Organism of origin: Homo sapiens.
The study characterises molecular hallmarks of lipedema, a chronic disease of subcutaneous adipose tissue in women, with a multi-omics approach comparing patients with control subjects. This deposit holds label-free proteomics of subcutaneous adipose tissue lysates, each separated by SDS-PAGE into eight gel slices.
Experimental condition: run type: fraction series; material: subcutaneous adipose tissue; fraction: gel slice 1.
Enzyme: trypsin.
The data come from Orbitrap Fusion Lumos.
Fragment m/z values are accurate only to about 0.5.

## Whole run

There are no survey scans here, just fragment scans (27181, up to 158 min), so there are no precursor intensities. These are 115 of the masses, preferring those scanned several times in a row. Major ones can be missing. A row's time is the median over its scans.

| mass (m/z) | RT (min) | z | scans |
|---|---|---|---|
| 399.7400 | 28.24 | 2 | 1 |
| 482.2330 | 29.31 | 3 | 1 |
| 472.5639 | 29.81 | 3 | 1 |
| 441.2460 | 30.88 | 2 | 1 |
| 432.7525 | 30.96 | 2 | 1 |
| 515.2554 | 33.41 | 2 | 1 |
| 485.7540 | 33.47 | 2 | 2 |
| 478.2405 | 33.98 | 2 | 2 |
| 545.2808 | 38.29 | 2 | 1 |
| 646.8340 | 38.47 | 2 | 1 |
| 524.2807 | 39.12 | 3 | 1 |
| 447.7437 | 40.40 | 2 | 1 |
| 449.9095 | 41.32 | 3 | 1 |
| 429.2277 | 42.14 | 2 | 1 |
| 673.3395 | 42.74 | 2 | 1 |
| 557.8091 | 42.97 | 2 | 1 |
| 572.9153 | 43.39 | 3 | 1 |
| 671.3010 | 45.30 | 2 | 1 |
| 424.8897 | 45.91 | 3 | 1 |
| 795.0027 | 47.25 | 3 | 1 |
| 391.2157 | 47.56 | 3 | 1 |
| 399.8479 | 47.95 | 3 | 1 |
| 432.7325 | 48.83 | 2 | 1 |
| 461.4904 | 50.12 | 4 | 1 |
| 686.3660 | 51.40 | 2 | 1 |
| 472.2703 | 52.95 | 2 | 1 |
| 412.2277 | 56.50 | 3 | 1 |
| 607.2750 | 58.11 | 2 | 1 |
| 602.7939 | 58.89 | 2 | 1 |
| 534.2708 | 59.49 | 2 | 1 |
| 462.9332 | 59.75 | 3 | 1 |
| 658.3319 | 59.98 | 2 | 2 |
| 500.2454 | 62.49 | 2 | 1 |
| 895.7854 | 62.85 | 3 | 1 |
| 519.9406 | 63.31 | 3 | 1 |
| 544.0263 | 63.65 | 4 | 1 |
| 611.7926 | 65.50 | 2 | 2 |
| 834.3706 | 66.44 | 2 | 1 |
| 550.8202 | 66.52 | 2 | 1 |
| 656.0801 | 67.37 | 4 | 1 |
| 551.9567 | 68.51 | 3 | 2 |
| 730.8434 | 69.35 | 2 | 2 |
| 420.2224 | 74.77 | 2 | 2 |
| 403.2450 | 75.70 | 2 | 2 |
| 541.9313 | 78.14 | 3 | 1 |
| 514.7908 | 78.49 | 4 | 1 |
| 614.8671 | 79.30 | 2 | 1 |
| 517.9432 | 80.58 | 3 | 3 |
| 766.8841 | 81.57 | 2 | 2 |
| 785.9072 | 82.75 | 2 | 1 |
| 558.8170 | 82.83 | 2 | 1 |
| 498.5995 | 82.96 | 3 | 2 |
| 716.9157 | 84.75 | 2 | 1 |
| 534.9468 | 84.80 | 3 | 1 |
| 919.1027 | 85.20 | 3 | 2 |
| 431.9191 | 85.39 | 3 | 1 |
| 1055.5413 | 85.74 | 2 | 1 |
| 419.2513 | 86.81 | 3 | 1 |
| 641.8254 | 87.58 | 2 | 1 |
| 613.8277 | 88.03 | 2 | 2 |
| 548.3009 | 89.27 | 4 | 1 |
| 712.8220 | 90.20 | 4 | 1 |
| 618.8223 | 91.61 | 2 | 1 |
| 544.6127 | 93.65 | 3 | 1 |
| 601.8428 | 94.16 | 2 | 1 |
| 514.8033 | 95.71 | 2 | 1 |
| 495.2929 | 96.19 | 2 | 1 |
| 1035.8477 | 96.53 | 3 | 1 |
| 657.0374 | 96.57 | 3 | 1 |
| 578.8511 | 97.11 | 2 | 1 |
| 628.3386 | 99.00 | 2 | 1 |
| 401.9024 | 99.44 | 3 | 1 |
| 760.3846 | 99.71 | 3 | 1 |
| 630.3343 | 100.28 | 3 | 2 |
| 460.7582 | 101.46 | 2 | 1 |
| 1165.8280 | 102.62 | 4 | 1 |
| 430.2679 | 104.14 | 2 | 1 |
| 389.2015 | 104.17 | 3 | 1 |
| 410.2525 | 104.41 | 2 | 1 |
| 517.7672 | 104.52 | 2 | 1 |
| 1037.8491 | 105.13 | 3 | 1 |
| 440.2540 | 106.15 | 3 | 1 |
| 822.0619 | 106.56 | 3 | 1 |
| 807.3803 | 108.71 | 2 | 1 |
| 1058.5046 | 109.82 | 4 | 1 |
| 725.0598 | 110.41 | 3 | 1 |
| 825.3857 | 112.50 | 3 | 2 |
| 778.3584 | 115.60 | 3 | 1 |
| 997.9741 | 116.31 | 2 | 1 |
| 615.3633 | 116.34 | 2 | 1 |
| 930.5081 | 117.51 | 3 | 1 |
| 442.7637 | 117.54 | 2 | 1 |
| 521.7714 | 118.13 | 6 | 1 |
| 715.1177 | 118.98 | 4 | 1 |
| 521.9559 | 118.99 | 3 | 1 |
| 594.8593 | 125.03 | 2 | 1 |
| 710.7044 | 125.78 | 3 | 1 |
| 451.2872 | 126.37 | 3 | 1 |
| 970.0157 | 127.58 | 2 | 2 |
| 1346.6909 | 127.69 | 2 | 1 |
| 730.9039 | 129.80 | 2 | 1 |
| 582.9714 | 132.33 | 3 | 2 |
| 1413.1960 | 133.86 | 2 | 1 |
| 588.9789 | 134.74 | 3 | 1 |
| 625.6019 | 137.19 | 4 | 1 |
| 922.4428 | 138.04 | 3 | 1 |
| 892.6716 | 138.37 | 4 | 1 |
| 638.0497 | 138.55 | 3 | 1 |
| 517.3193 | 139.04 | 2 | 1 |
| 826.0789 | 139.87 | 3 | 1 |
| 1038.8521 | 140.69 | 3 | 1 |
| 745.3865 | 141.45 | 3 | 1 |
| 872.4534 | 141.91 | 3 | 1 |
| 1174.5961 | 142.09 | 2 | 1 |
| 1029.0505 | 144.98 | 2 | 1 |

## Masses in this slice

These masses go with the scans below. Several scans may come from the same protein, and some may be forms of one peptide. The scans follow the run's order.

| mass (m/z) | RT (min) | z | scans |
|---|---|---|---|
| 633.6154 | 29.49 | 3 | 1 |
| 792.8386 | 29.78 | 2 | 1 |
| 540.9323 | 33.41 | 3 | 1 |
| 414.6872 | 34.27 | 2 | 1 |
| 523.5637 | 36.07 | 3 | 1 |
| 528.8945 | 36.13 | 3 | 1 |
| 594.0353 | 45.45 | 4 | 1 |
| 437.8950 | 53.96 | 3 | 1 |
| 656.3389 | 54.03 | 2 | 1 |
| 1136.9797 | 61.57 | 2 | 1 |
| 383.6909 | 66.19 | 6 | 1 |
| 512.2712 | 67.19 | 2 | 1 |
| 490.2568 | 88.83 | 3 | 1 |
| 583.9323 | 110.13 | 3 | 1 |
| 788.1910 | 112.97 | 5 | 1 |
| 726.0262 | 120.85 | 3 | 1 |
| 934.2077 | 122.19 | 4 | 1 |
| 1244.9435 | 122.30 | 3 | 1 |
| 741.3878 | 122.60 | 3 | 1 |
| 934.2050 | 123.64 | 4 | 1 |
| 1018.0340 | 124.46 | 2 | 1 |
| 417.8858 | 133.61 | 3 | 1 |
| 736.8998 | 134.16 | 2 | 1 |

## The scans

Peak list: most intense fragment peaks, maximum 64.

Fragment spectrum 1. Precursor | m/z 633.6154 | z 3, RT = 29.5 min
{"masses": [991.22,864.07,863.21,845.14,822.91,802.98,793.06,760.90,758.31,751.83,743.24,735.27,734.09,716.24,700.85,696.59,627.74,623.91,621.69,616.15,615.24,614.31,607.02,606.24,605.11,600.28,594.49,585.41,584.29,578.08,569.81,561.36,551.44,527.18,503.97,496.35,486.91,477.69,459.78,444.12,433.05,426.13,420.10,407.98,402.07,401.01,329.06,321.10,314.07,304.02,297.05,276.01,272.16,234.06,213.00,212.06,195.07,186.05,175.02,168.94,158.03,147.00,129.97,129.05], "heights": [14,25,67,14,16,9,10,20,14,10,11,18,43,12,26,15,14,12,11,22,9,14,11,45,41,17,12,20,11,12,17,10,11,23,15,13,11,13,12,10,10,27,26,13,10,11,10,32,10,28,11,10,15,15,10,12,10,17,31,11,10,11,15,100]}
Fragment matches:
b3(2+) or y1-17 158.03
b2-18 168.94
y1 175.02
b3-18 297.05
y2 304.02
y3 433.05
b4 444.12
y8(2+) 496.35
y4 503.97
y9(2+) 569.81
y5 605.11
p-18(3+) 627.74
y6 734.09
y6 13C 735.27
b7-18 743.24
y13(2+) 793.06
y7 863.21
y7 13C 864.07
y8 991.22
Assignment: EGKESTEM[Oxidation]KEETAEER (confidence 99%)

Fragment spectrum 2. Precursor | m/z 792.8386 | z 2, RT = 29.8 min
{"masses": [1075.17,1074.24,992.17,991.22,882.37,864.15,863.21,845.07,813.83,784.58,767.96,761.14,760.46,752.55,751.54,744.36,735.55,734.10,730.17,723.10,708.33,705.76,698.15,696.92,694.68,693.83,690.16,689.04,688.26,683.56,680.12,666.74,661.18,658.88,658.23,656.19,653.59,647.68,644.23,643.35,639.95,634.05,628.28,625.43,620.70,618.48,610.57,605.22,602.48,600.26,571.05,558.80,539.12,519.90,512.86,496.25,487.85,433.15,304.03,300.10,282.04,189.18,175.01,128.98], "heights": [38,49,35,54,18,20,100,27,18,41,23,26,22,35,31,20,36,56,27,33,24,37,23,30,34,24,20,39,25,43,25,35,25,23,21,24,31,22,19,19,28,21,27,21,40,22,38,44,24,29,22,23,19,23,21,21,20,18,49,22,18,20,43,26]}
Compared with scan 1, the neutral mass is about 314.16 Da lighter. Recurring here: that scan's y1, y2, y3, y5, y6, y7, y8 and y8(2+).
Fragment matches:
y1 175.01
y2 304.03
y3 433.15
y8(2+) 496.25
y5 605.22
y10(2+) 634.05
b12(2+) 705.76
y6 734.10
y7 863.21
y7 13C 864.15
y8 991.22
y8 13C 992.17
Assignment: ESTEM[Oxidation]KEETAEER (confidence 99%)

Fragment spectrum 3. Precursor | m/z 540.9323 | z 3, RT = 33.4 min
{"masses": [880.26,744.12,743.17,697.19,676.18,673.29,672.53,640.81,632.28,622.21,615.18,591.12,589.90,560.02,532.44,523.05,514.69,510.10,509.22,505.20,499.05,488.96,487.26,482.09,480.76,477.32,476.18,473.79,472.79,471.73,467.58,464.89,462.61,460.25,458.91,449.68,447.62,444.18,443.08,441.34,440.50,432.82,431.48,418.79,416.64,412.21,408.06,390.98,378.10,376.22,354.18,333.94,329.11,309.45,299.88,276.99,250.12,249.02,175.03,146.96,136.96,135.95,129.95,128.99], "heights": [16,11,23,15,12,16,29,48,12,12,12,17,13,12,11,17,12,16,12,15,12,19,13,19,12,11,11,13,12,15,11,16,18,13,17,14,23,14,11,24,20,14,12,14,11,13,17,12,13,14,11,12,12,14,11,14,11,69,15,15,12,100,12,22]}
Fragment matches:
imm. Y 135.95
y1 146.96
a2 249.02
b2 276.99
b3 378.10
y9(2+) 440.50
y5 458.91
b4 464.89
y6 615.18
y12(2+) 622.21
y13(2+) 672.53
y8 743.17
y8 13C 744.12
y9 880.26
Assignment: YLTSEM[Oxidation]HGARPGASK (confidence 99%)

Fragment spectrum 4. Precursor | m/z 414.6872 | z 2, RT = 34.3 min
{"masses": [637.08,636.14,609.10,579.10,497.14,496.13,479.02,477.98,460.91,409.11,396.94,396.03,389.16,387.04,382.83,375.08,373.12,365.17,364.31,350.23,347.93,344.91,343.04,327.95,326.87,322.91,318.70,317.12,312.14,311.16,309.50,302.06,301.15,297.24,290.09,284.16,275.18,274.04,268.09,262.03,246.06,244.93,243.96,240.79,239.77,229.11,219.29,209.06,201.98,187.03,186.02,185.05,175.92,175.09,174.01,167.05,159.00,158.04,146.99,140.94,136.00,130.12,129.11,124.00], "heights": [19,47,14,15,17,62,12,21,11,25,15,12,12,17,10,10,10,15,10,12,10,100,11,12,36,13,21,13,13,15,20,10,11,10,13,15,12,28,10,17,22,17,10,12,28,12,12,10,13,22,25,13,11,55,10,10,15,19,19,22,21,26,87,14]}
Fragment matches:
b2 129.11
a3 or y1-17 158.04
y1 175.09
b3 186.02
y2 262.03
y3 409.11
y4 496.13
y4 13C 497.14
b7-18 636.14
b7-18 13C 637.08
Assignment: GAGM[Oxidation]SFSR (confidence 98%)

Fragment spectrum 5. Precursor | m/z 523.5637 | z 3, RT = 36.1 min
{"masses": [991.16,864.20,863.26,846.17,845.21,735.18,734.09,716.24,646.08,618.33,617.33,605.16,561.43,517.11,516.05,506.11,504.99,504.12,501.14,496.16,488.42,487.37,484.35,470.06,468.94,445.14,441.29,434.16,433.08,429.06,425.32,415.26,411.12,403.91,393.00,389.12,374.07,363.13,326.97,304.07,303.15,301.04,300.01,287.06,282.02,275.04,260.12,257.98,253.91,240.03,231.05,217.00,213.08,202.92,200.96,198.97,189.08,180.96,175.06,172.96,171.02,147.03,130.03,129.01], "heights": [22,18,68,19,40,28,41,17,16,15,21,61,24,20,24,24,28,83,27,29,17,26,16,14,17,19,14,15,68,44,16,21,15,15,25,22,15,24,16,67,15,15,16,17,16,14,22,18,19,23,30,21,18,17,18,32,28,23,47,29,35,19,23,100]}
Against scan 2, the neutral mass is about 15.99 Da lighter. Recurring here: scan 2's y1, y2, y3, y5, y6, y7 and y8(2+).
Fragment matches:
y1 175.06
a2 189.08
b2-18 198.97
b2 217.00
y2-17 287.06
b3-18 300.01
y5(2+) 303.15
y2 304.07
b4-18 429.06
y3 433.08
y3 13C 434.16
y8(2+) 496.16
y4 504.12
y4 13C 504.99
y5 605.16
y6 734.09
y7 863.26
y7 13C 864.20
Assignment: ESTEMKEETAEER (confidence 99%)

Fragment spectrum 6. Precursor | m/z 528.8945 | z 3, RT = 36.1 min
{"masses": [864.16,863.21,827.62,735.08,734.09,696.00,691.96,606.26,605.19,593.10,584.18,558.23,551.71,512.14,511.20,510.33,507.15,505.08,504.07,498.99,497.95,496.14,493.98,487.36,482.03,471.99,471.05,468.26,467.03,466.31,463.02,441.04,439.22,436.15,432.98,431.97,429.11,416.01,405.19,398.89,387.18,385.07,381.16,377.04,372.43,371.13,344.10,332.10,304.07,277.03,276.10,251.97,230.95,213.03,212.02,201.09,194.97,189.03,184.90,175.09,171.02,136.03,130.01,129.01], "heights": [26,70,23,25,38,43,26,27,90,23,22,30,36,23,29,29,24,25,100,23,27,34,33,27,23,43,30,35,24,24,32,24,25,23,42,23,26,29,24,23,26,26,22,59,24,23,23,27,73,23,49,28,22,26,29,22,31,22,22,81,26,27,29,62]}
The same neutral mass as scan 2, at another charge, but 6 min later. The peaks in common include scan 2's y1, y2, y3, y5, y6, y7 and y8(2+).
Fragment matches:
y1 175.09
a2 189.03
y2 304.07
y3-17 416.01
b4-18 429.11
y7(2+) 431.97
y3 432.98
y8(2+) 496.14
y4 504.07
y4 13C 505.08
y5 605.19
y5 13C 606.26
y6 734.09
y7 863.21
y7 13C 864.16
Assignment: ESTEM[Oxidation]KEETAEER (confidence 99%)

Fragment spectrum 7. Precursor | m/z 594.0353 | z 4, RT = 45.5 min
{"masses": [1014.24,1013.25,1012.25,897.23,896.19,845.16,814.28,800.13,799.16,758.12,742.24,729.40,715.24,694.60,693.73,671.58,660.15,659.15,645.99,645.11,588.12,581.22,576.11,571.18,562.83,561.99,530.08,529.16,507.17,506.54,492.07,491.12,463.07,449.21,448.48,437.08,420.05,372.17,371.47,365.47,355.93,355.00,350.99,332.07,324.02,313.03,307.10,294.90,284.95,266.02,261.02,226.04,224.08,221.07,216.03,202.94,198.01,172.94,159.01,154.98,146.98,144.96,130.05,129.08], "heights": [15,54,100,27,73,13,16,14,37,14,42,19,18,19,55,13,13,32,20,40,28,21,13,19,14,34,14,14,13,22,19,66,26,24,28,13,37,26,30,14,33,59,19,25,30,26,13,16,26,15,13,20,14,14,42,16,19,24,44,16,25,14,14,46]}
Fragment matches:
y1 146.98
y5 571.18
b7 659.15
b7 13C 660.15
y12(2+) 671.58
y13(2+) 715.24
b8 758.12
y7 814.28
b9 845.16
y9 1012.25
y9 13C 1013.25
Assignment: AGKEESGVSVSN[Deamidated]SQPTNESHSIK (confidence 45%); else AGKEESGVSVSNSQPTN[Deamidated]ESHSIK (confidence 25%); else AGKEESGVSVSNSQ[Deamidated]PTNESHSIK (confidence 15%); else anything else (confidence 15%)

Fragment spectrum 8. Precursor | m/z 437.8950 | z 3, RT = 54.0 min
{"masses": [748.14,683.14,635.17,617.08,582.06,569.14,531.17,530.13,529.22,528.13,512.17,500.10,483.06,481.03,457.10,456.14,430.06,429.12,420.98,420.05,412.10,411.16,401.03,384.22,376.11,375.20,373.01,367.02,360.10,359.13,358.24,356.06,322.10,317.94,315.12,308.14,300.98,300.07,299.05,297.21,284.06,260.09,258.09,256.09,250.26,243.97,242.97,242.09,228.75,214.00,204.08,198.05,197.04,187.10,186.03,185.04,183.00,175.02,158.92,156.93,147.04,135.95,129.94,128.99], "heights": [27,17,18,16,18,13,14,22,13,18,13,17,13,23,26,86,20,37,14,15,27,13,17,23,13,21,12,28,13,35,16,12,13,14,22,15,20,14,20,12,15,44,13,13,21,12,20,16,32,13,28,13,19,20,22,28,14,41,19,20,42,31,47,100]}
Fragment matches:
y1-18 128.99
imm. Y 135.95
y1 147.04
imm. W 158.92
y2 204.08
b2 or b5(2+) 315.12
y3 367.02
b3-18 411.16
b3-17 412.10
b3 429.12
b4 528.13
Assignment: KWNVTTTNYGK (confidence 99%)

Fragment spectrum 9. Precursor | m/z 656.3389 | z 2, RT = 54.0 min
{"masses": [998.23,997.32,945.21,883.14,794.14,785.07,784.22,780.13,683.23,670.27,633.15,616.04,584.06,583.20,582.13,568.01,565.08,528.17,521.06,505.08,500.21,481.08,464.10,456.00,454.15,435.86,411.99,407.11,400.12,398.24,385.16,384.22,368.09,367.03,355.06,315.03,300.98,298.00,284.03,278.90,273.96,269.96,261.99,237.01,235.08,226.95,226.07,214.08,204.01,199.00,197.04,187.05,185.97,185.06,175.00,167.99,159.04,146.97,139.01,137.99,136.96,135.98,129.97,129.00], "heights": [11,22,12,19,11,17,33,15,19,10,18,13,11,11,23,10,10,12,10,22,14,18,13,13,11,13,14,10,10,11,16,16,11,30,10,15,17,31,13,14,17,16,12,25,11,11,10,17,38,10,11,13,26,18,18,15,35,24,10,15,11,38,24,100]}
The same neutral mass as scan 8, at another charge and at about the same time. Recurring here: scan 8's b4, y1, y2 and y3.
Fragment matches:
y1-18 129.00
imm. Y 135.98
y1 146.97
imm. W 159.04
y2-18 185.97
y2 204.01
b2-17 298.00
b2 315.03
y3 367.03
b3-17 411.99
y4-17 464.10
y4 481.08
a4 500.21
b4 528.17
y5-17 565.08
y5 582.13
y5 13C 583.20
y6 683.23
y7 784.22
y7 13C 785.07
y9 997.32
y9 13C 998.23
Assignment: KWNVTTTNYGK (confidence 99%)

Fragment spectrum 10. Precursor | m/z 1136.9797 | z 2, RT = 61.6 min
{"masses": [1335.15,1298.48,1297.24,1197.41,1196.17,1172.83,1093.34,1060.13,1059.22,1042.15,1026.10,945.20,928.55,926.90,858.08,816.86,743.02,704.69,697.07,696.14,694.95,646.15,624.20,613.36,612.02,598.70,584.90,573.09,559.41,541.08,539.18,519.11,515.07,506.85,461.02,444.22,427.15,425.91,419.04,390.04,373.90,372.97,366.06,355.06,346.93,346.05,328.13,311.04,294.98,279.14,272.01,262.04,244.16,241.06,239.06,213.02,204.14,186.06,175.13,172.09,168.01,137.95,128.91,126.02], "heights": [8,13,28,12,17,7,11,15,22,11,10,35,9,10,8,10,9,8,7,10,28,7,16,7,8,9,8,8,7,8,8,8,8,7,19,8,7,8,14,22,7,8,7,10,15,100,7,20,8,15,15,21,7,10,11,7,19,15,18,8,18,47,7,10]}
Fragment matches:
y1 175.13
b2-18 244.16
b2 262.04
y2-17 272.01
y3-18 328.13
y3 346.05
b3-17 372.97
b3 390.04
y4 461.02
b4 519.11
y10(2+) or b11-18(2+) 598.70
y5 624.20
y6 694.95
y6 13C 696.14
y7 858.08
y8 945.20
y9-17 1042.15
y9 or b10-18 1059.22
y10 or b11-18 1196.17
y11 1297.24
Assignment: FNQEEGVGDTHNSYAYDGNR (confidence 99%)

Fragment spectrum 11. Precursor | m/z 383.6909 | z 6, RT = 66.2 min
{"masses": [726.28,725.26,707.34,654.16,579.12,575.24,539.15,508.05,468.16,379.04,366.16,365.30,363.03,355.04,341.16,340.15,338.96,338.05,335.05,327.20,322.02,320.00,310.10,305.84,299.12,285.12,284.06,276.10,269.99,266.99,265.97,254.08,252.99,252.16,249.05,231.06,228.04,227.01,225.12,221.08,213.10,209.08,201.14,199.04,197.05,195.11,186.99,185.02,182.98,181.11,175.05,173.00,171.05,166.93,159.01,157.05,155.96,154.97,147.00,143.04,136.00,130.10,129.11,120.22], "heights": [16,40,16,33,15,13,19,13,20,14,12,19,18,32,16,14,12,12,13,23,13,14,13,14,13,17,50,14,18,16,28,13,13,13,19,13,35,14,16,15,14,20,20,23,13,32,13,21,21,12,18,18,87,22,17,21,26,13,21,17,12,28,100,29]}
Fragment matches:
y1-18 129.11
y1 147.00
y3(2+) 171.05
b3(2+) 195.11
b2 276.10
y2 284.06
y3 341.16
Assignment: FKLDDDLEHQGGHVLDHGHK (confidence 80%); else anything else (confidence 20%)

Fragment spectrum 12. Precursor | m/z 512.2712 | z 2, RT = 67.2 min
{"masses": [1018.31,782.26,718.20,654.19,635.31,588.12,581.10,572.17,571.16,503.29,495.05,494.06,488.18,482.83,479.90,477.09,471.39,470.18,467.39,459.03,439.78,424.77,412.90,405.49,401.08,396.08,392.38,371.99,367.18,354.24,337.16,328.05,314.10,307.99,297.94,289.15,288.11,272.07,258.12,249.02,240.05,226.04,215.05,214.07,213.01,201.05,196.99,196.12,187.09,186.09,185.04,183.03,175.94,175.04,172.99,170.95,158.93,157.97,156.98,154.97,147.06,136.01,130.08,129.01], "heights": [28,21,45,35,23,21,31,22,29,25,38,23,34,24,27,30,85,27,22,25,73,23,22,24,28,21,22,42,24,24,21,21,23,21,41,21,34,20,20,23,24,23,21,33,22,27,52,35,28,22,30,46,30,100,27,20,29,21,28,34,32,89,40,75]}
Fragment matches:
y1-18 156.98
y1 175.04
a2 214.07
y2 288.11
b3-17 371.99
y3 401.08
y4-18 470.18
y4 488.18
p-18(2+) 503.29
y5 635.31
b6-18 718.20
y6 782.26
Assignment: QLM[Oxidation]M[Oxidation]SLLR (confidence 99%)

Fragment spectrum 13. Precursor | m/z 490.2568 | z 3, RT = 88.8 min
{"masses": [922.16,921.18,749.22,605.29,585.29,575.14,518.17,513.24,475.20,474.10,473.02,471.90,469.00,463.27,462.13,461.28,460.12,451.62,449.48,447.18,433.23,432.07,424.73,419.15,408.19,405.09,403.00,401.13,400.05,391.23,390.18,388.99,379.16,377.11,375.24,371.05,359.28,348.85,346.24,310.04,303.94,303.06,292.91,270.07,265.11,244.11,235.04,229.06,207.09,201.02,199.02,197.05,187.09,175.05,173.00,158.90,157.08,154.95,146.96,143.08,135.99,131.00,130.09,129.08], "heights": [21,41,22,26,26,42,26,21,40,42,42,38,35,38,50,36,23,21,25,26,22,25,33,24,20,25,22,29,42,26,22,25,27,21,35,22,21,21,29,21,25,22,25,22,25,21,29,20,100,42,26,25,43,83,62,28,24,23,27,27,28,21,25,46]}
Fragment matches:
y1-18 157.08
y1 175.05
a2 207.09
b2 235.04
y2 or b6(2+) 303.06
b3-18 303.94
y6(2+) 375.24
y8(2+) 461.28
y9(2+) 518.17
y5-17 585.29
b6 605.29
y6 749.22
y8 921.18
y8 13C 922.16
Assignment: SFSIIGDFQNGKR (confidence 99%)

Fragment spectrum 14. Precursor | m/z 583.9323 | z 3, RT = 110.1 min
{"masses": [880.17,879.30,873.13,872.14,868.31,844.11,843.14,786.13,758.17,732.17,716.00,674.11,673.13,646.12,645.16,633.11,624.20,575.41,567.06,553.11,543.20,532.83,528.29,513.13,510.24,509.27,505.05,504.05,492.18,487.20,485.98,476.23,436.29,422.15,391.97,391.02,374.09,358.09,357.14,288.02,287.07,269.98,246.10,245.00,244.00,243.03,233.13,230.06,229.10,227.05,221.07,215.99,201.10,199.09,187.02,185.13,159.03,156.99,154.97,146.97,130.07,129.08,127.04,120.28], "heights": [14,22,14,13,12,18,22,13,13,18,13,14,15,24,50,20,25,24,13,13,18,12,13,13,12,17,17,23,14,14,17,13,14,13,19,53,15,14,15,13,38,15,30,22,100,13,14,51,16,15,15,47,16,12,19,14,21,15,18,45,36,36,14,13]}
Fragment matches:
y1-18 156.99
b2 243.03
b4(2+) 244.00
b8(2+) 436.29
y4 504.05
y6 732.17
y7 879.30
y7 13C 880.17
Assignment: ELEDPESAM[Oxidation]LDTLDR (confidence 90%)

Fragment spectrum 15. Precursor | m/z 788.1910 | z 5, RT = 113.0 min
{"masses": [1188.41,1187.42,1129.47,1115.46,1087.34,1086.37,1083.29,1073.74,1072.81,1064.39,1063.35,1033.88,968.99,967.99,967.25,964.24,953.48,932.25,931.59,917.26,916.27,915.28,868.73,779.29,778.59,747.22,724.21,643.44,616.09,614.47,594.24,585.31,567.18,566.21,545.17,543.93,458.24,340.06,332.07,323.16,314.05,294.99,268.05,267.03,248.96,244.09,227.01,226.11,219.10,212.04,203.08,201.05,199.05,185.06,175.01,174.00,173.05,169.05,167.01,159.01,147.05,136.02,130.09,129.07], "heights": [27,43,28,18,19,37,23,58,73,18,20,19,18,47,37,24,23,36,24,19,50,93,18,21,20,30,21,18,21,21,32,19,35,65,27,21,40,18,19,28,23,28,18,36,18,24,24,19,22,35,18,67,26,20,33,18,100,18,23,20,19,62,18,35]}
Fragment matches:
imm. Y 136.02
y1 175.01
a2 248.96
y8(2+) 458.24
y10(2+) 543.93
y4 545.17
y11(2+) 594.24
b5 616.09
y6 747.22
y8 915.28
y8 13C 916.27
b16(2+) 932.25
b17(2+) 967.25
b19(2+) 1072.81
y10 1086.37
y10 13C 1087.34
b20(2+) 1129.47
y11 1187.42
y11 13C 1188.41
Assignment: YLSDHSFLVSQGDREQAPNLVYMVTGNPASDEIKR (confidence 90%)

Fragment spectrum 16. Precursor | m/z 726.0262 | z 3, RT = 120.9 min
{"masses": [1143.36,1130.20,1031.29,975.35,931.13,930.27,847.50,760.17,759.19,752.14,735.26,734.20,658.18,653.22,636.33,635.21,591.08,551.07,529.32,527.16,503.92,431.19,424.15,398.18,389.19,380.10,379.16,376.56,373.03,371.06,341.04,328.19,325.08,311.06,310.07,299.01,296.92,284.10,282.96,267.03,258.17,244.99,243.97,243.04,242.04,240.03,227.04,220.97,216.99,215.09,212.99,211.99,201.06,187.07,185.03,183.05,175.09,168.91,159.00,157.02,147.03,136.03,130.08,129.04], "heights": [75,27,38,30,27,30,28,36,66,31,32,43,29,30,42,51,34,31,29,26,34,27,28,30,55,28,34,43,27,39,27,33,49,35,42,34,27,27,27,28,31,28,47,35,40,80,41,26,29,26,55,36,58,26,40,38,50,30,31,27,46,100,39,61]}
Fragment matches:
y1-18 129.04
imm. Y 136.03
y1 147.03
y2-18 242.04
b2 258.17
y3 389.19
a4 398.18
y4 503.92
y5 591.08
b6 653.22
b7 752.14
y7 759.19
y7 13C 760.17
y9 930.27
y10 1031.29
Assignment: EQAPNLVYMVTGNPASDEIK (confidence 99%)

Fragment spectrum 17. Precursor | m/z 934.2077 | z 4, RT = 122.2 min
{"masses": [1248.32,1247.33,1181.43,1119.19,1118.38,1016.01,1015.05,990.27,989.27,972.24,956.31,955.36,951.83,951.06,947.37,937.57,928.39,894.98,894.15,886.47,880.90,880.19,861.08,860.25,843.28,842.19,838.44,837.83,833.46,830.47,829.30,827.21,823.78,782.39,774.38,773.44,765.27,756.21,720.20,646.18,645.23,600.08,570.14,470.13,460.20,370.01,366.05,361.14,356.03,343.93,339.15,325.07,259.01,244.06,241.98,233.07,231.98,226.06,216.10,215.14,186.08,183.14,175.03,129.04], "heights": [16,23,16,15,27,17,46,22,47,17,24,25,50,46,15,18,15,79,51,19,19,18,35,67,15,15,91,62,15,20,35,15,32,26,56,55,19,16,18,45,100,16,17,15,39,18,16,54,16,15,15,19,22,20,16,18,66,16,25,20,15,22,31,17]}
Fragment matches:
y1 175.03
b2 226.06
y2 231.98
b3 339.15
y3 361.14
y4 460.20
y5-18 570.14
b5 600.08
y6 645.23
y6 13C 646.18
y7-17 756.21
y7 773.44
b14(2+) 837.83
b7 or y8-18 842.19
y8 860.25
y8 13C 861.08
b16(2+) 951.06
b8 955.36
y9-17 972.24
y9 989.27
y9 13C 990.27
b17(2+) 1015.05
y10 1118.38
y10 13C 1119.19
b10 1181.43
y11 1247.33
y11 13C 1248.32
Assignment: KPLNFQNLPEHLDQLLQVDNEEEESQGQVEGR isolated at M+1 (confidence 70%); else KPLNFQNLPEHLDQLLQVDN[Deamidated]EEEESQGQVEGR (confidence 5%); else anything else (confidence 25%)

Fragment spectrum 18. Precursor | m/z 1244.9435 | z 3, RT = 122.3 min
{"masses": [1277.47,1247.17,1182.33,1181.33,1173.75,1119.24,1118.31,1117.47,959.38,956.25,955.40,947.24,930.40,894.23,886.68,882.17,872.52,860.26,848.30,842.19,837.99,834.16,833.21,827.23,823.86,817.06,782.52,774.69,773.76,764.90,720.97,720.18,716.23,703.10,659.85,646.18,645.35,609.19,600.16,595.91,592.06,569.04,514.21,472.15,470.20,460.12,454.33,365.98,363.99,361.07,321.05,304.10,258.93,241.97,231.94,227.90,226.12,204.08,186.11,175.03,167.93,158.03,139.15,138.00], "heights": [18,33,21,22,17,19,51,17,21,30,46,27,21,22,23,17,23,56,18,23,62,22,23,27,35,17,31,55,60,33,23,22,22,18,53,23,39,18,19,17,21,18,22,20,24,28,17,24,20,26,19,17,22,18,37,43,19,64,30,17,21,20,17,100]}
Fragment matches:
y1-17 158.03
y1 175.03
b2 226.12
y2 231.94
b3-18 321.05
y3 361.07
y4 460.12
b5 600.16
y6 645.35
b11(2+) 659.85
b12(2+) 716.23
b13(2+) 773.76
b14(2+) 837.99
b7 or y8-18 842.19
y8 860.26
b22(3+) 872.52
b8 955.40
b8 13C 956.25
y10 1118.31
y10 13C 1119.24
y11 1247.17
Assignment: KPLNFQNLPEHLDQLLQVDNEEEESQGQVEGR (confidence 99%)

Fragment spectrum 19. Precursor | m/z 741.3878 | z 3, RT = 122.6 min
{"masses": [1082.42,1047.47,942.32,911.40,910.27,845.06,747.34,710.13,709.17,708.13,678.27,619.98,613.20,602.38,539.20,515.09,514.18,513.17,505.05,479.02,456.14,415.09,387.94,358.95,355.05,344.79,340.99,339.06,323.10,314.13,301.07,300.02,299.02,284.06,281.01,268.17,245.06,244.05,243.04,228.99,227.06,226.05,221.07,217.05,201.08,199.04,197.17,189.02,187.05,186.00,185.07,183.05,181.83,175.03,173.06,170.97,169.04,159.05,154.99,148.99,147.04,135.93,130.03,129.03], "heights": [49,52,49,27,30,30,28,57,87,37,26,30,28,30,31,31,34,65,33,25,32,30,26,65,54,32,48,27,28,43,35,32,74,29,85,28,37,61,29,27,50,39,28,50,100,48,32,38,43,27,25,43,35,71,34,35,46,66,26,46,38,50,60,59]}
Fragment matches:
a2 173.06
y1 175.03
b2 201.08
b3 314.13
b6(2+) 339.06
y5 513.17
y7 709.17
y11 or b9 1047.47
Assignment: AELFESLQEQPGALPVPGPSR (confidence 90%)

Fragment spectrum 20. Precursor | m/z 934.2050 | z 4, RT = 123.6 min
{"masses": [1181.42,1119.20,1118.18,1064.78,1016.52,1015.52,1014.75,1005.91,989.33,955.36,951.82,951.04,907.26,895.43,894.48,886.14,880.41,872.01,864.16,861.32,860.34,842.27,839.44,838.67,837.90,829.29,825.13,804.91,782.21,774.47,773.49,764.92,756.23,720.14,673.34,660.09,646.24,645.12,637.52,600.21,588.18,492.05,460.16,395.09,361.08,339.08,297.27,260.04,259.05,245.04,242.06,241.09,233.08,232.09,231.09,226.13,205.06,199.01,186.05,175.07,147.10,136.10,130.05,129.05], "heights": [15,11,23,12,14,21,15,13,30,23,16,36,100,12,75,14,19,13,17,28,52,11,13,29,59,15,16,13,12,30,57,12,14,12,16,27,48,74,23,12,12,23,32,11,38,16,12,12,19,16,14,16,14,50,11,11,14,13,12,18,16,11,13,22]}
Relative to scan 18, this peptide measures about 0.98 Da heavier. Shared peaks include that scan's b8, b14(2+), y1, y2, y3, y4, y6 and y8.
Fragment matches:
y1 175.07
b2 226.13
y2 232.09
b3 339.08
y3 361.08
y4 460.16
y5 588.18
b5 600.21
y6 645.12
y7-17 756.23
y7 773.49
y7 13C 774.47
b14(2+) 837.90
b7 or y8-18 842.27
y8 860.34
y8 13C 861.32
b15(2+) 894.48
b16(2+) 951.04
b8 955.36
y9 989.33
b17-18(2+) 1005.91
b18(2+) 1064.78
Assignment: KPLNFQNLPEHLDQLLQVDN[Deamidated]EEEESQGQVEGR (confidence 65%); else KPLNFQNLPEHLDQLLQ[Deamidated]VDNEEEESQGQVEGR (confidence 25%)

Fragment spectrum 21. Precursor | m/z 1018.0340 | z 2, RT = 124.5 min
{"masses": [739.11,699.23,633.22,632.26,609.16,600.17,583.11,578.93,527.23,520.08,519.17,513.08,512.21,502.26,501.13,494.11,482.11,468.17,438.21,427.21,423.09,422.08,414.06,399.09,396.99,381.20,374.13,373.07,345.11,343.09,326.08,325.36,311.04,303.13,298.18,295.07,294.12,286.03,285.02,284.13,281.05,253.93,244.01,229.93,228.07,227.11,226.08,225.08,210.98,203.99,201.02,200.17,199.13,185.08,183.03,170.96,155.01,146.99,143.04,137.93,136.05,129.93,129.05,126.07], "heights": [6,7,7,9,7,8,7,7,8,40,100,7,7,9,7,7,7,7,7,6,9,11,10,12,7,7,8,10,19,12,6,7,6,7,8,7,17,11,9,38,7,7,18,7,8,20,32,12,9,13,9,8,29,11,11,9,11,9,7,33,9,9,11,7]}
Fragment matches: no ion series assigned
Assignment: no peptide assigned

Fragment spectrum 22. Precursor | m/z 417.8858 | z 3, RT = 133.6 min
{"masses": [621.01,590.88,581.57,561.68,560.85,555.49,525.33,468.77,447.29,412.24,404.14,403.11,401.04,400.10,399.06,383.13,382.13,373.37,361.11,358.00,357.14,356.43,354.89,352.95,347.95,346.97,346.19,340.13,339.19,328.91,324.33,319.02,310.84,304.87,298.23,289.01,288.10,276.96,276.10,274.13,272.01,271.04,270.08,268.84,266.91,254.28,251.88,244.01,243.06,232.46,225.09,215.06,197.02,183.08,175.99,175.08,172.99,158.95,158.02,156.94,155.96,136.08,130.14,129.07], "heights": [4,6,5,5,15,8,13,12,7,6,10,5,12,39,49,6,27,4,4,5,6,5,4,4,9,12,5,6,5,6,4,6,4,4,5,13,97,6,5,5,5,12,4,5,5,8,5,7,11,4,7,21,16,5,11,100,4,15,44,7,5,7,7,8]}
Fragment matches:
b2 129.07
imm. Y 136.08
y1-17 158.02
y1 175.08
b5(2+) 215.06
y2 or b6(2+) 288.10
Assignment: AGVVTM[Oxidation]PEYLR (confidence 99%)

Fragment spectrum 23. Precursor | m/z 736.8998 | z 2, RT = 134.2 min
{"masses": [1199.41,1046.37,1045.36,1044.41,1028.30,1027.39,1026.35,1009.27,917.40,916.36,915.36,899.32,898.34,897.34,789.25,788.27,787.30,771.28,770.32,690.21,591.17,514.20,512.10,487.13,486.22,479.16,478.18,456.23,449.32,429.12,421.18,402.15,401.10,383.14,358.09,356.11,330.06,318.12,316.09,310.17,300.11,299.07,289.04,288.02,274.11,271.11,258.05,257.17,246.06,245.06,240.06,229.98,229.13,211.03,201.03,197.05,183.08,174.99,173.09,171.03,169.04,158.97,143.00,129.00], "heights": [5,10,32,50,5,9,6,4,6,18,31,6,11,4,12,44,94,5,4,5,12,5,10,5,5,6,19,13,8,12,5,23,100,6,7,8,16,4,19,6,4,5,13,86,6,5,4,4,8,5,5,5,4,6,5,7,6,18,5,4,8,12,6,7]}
Fragment matches:
a2 173.09
y1 174.99
b2-18 183.08
b2 201.03
y2-17 271.11
y2 288.02
b3 330.06
b4-18 383.14
b4 401.10
b4 13C 402.15
a5 486.22
b5 514.20
b8-17 770.32
b8 787.30
b8 13C 788.27
Assignment: AEEALAMARLELR (confidence 85%); else NNEKAQEASVLLR isolated at M+1 (confidence 10%)

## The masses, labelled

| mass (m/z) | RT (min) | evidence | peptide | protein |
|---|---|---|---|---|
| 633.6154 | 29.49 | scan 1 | EGKESTEM[Oxidation]KEETAEER | RNF123 |
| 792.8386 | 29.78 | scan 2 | ESTEM[Oxidation]KEETAEER | RNF123 |
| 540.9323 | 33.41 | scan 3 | YLTSEM[Oxidation]HGARPGASK | VWF |
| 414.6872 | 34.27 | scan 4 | GAGM[Oxidation]SFSR | RNF123 |
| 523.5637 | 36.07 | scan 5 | ESTEMKEETAEER | RNF123 |
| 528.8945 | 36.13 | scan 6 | ESTEM[Oxidation]KEETAEER | RNF123 |
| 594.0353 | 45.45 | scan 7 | AGKEESGVSVSN[Deamidated]SQPTNESHSIK (site uncertain) | SLC29A1 |
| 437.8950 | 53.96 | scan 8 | KWNVTTTNYGK | RNF123 |
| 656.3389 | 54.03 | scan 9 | KWNVTTTNYGK | RNF123 |
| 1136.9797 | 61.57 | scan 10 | FNQEEGVGDTHNSYAYDGNR | RNF123 |
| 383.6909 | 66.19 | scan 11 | FKLDDDLEHQGGHVLDHGHK (uncertain) | KNG1, if the peptide is right |
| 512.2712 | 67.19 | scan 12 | QLM[Oxidation]M[Oxidation]SLLR | RNF123 |
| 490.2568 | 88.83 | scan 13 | SFSIIGDFQNGKR | VWF |
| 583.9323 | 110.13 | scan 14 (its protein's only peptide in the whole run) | ELEDPESAM[Oxidation]LDTLDR | SPATS2 (rests on one peptide) |
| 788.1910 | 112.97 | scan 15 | YLSDHSFLVSQGDREQAPNLVYMVTGNPASDEIKR | VWF |
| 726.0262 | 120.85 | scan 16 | EQAPNLVYMVTGNPASDEIK | VWF |
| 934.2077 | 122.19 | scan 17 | KPLNFQNLPEHLDQLLQVDNEEEESQGQVEGR isolated at M+1 (uncertain) | RNF123, if the peptide is right |
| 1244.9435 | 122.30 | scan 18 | KPLNFQNLPEHLDQLLQVDNEEEESQGQVEGR | RNF123 |
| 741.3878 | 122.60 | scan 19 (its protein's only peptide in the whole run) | AELFESLQEQPGALPVPGPSR | DENND4B (rests on one peptide) |
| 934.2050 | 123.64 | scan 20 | KPLNFQNLPEHLDQLLQVDN[Deamidated]EEEESQGQVEGR (site uncertain) | RNF123 |
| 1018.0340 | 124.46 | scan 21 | no label | - |
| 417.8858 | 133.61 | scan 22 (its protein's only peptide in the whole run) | AGVVTM[Oxidation]PEYLR | SLC5A1 (rests on one peptide) |
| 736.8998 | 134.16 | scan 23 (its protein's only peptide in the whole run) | AEEALAMARLELR | IQANK1 (rests on one peptide) |

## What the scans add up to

- Scans 1, 2, 4, 5, 6, 8, 9, 10, 12, 18 and 20: 7 peptides of E3 ubiquitin-protein ligase RNF123 (RNF123, Q5XPI4). These scans cover residues 5-12, 57-88, 158-177, 180-190, 380-387 and 465-480 of its 1314 residues. Scan 17 may belong here too.
- Scans 3, 13, 15 and 16: 4 peptides of von Willebrand factor (VWF, P04275). These scans cover residues 69-81, 1584-1618 and 1780-1794 of its 2813 residues.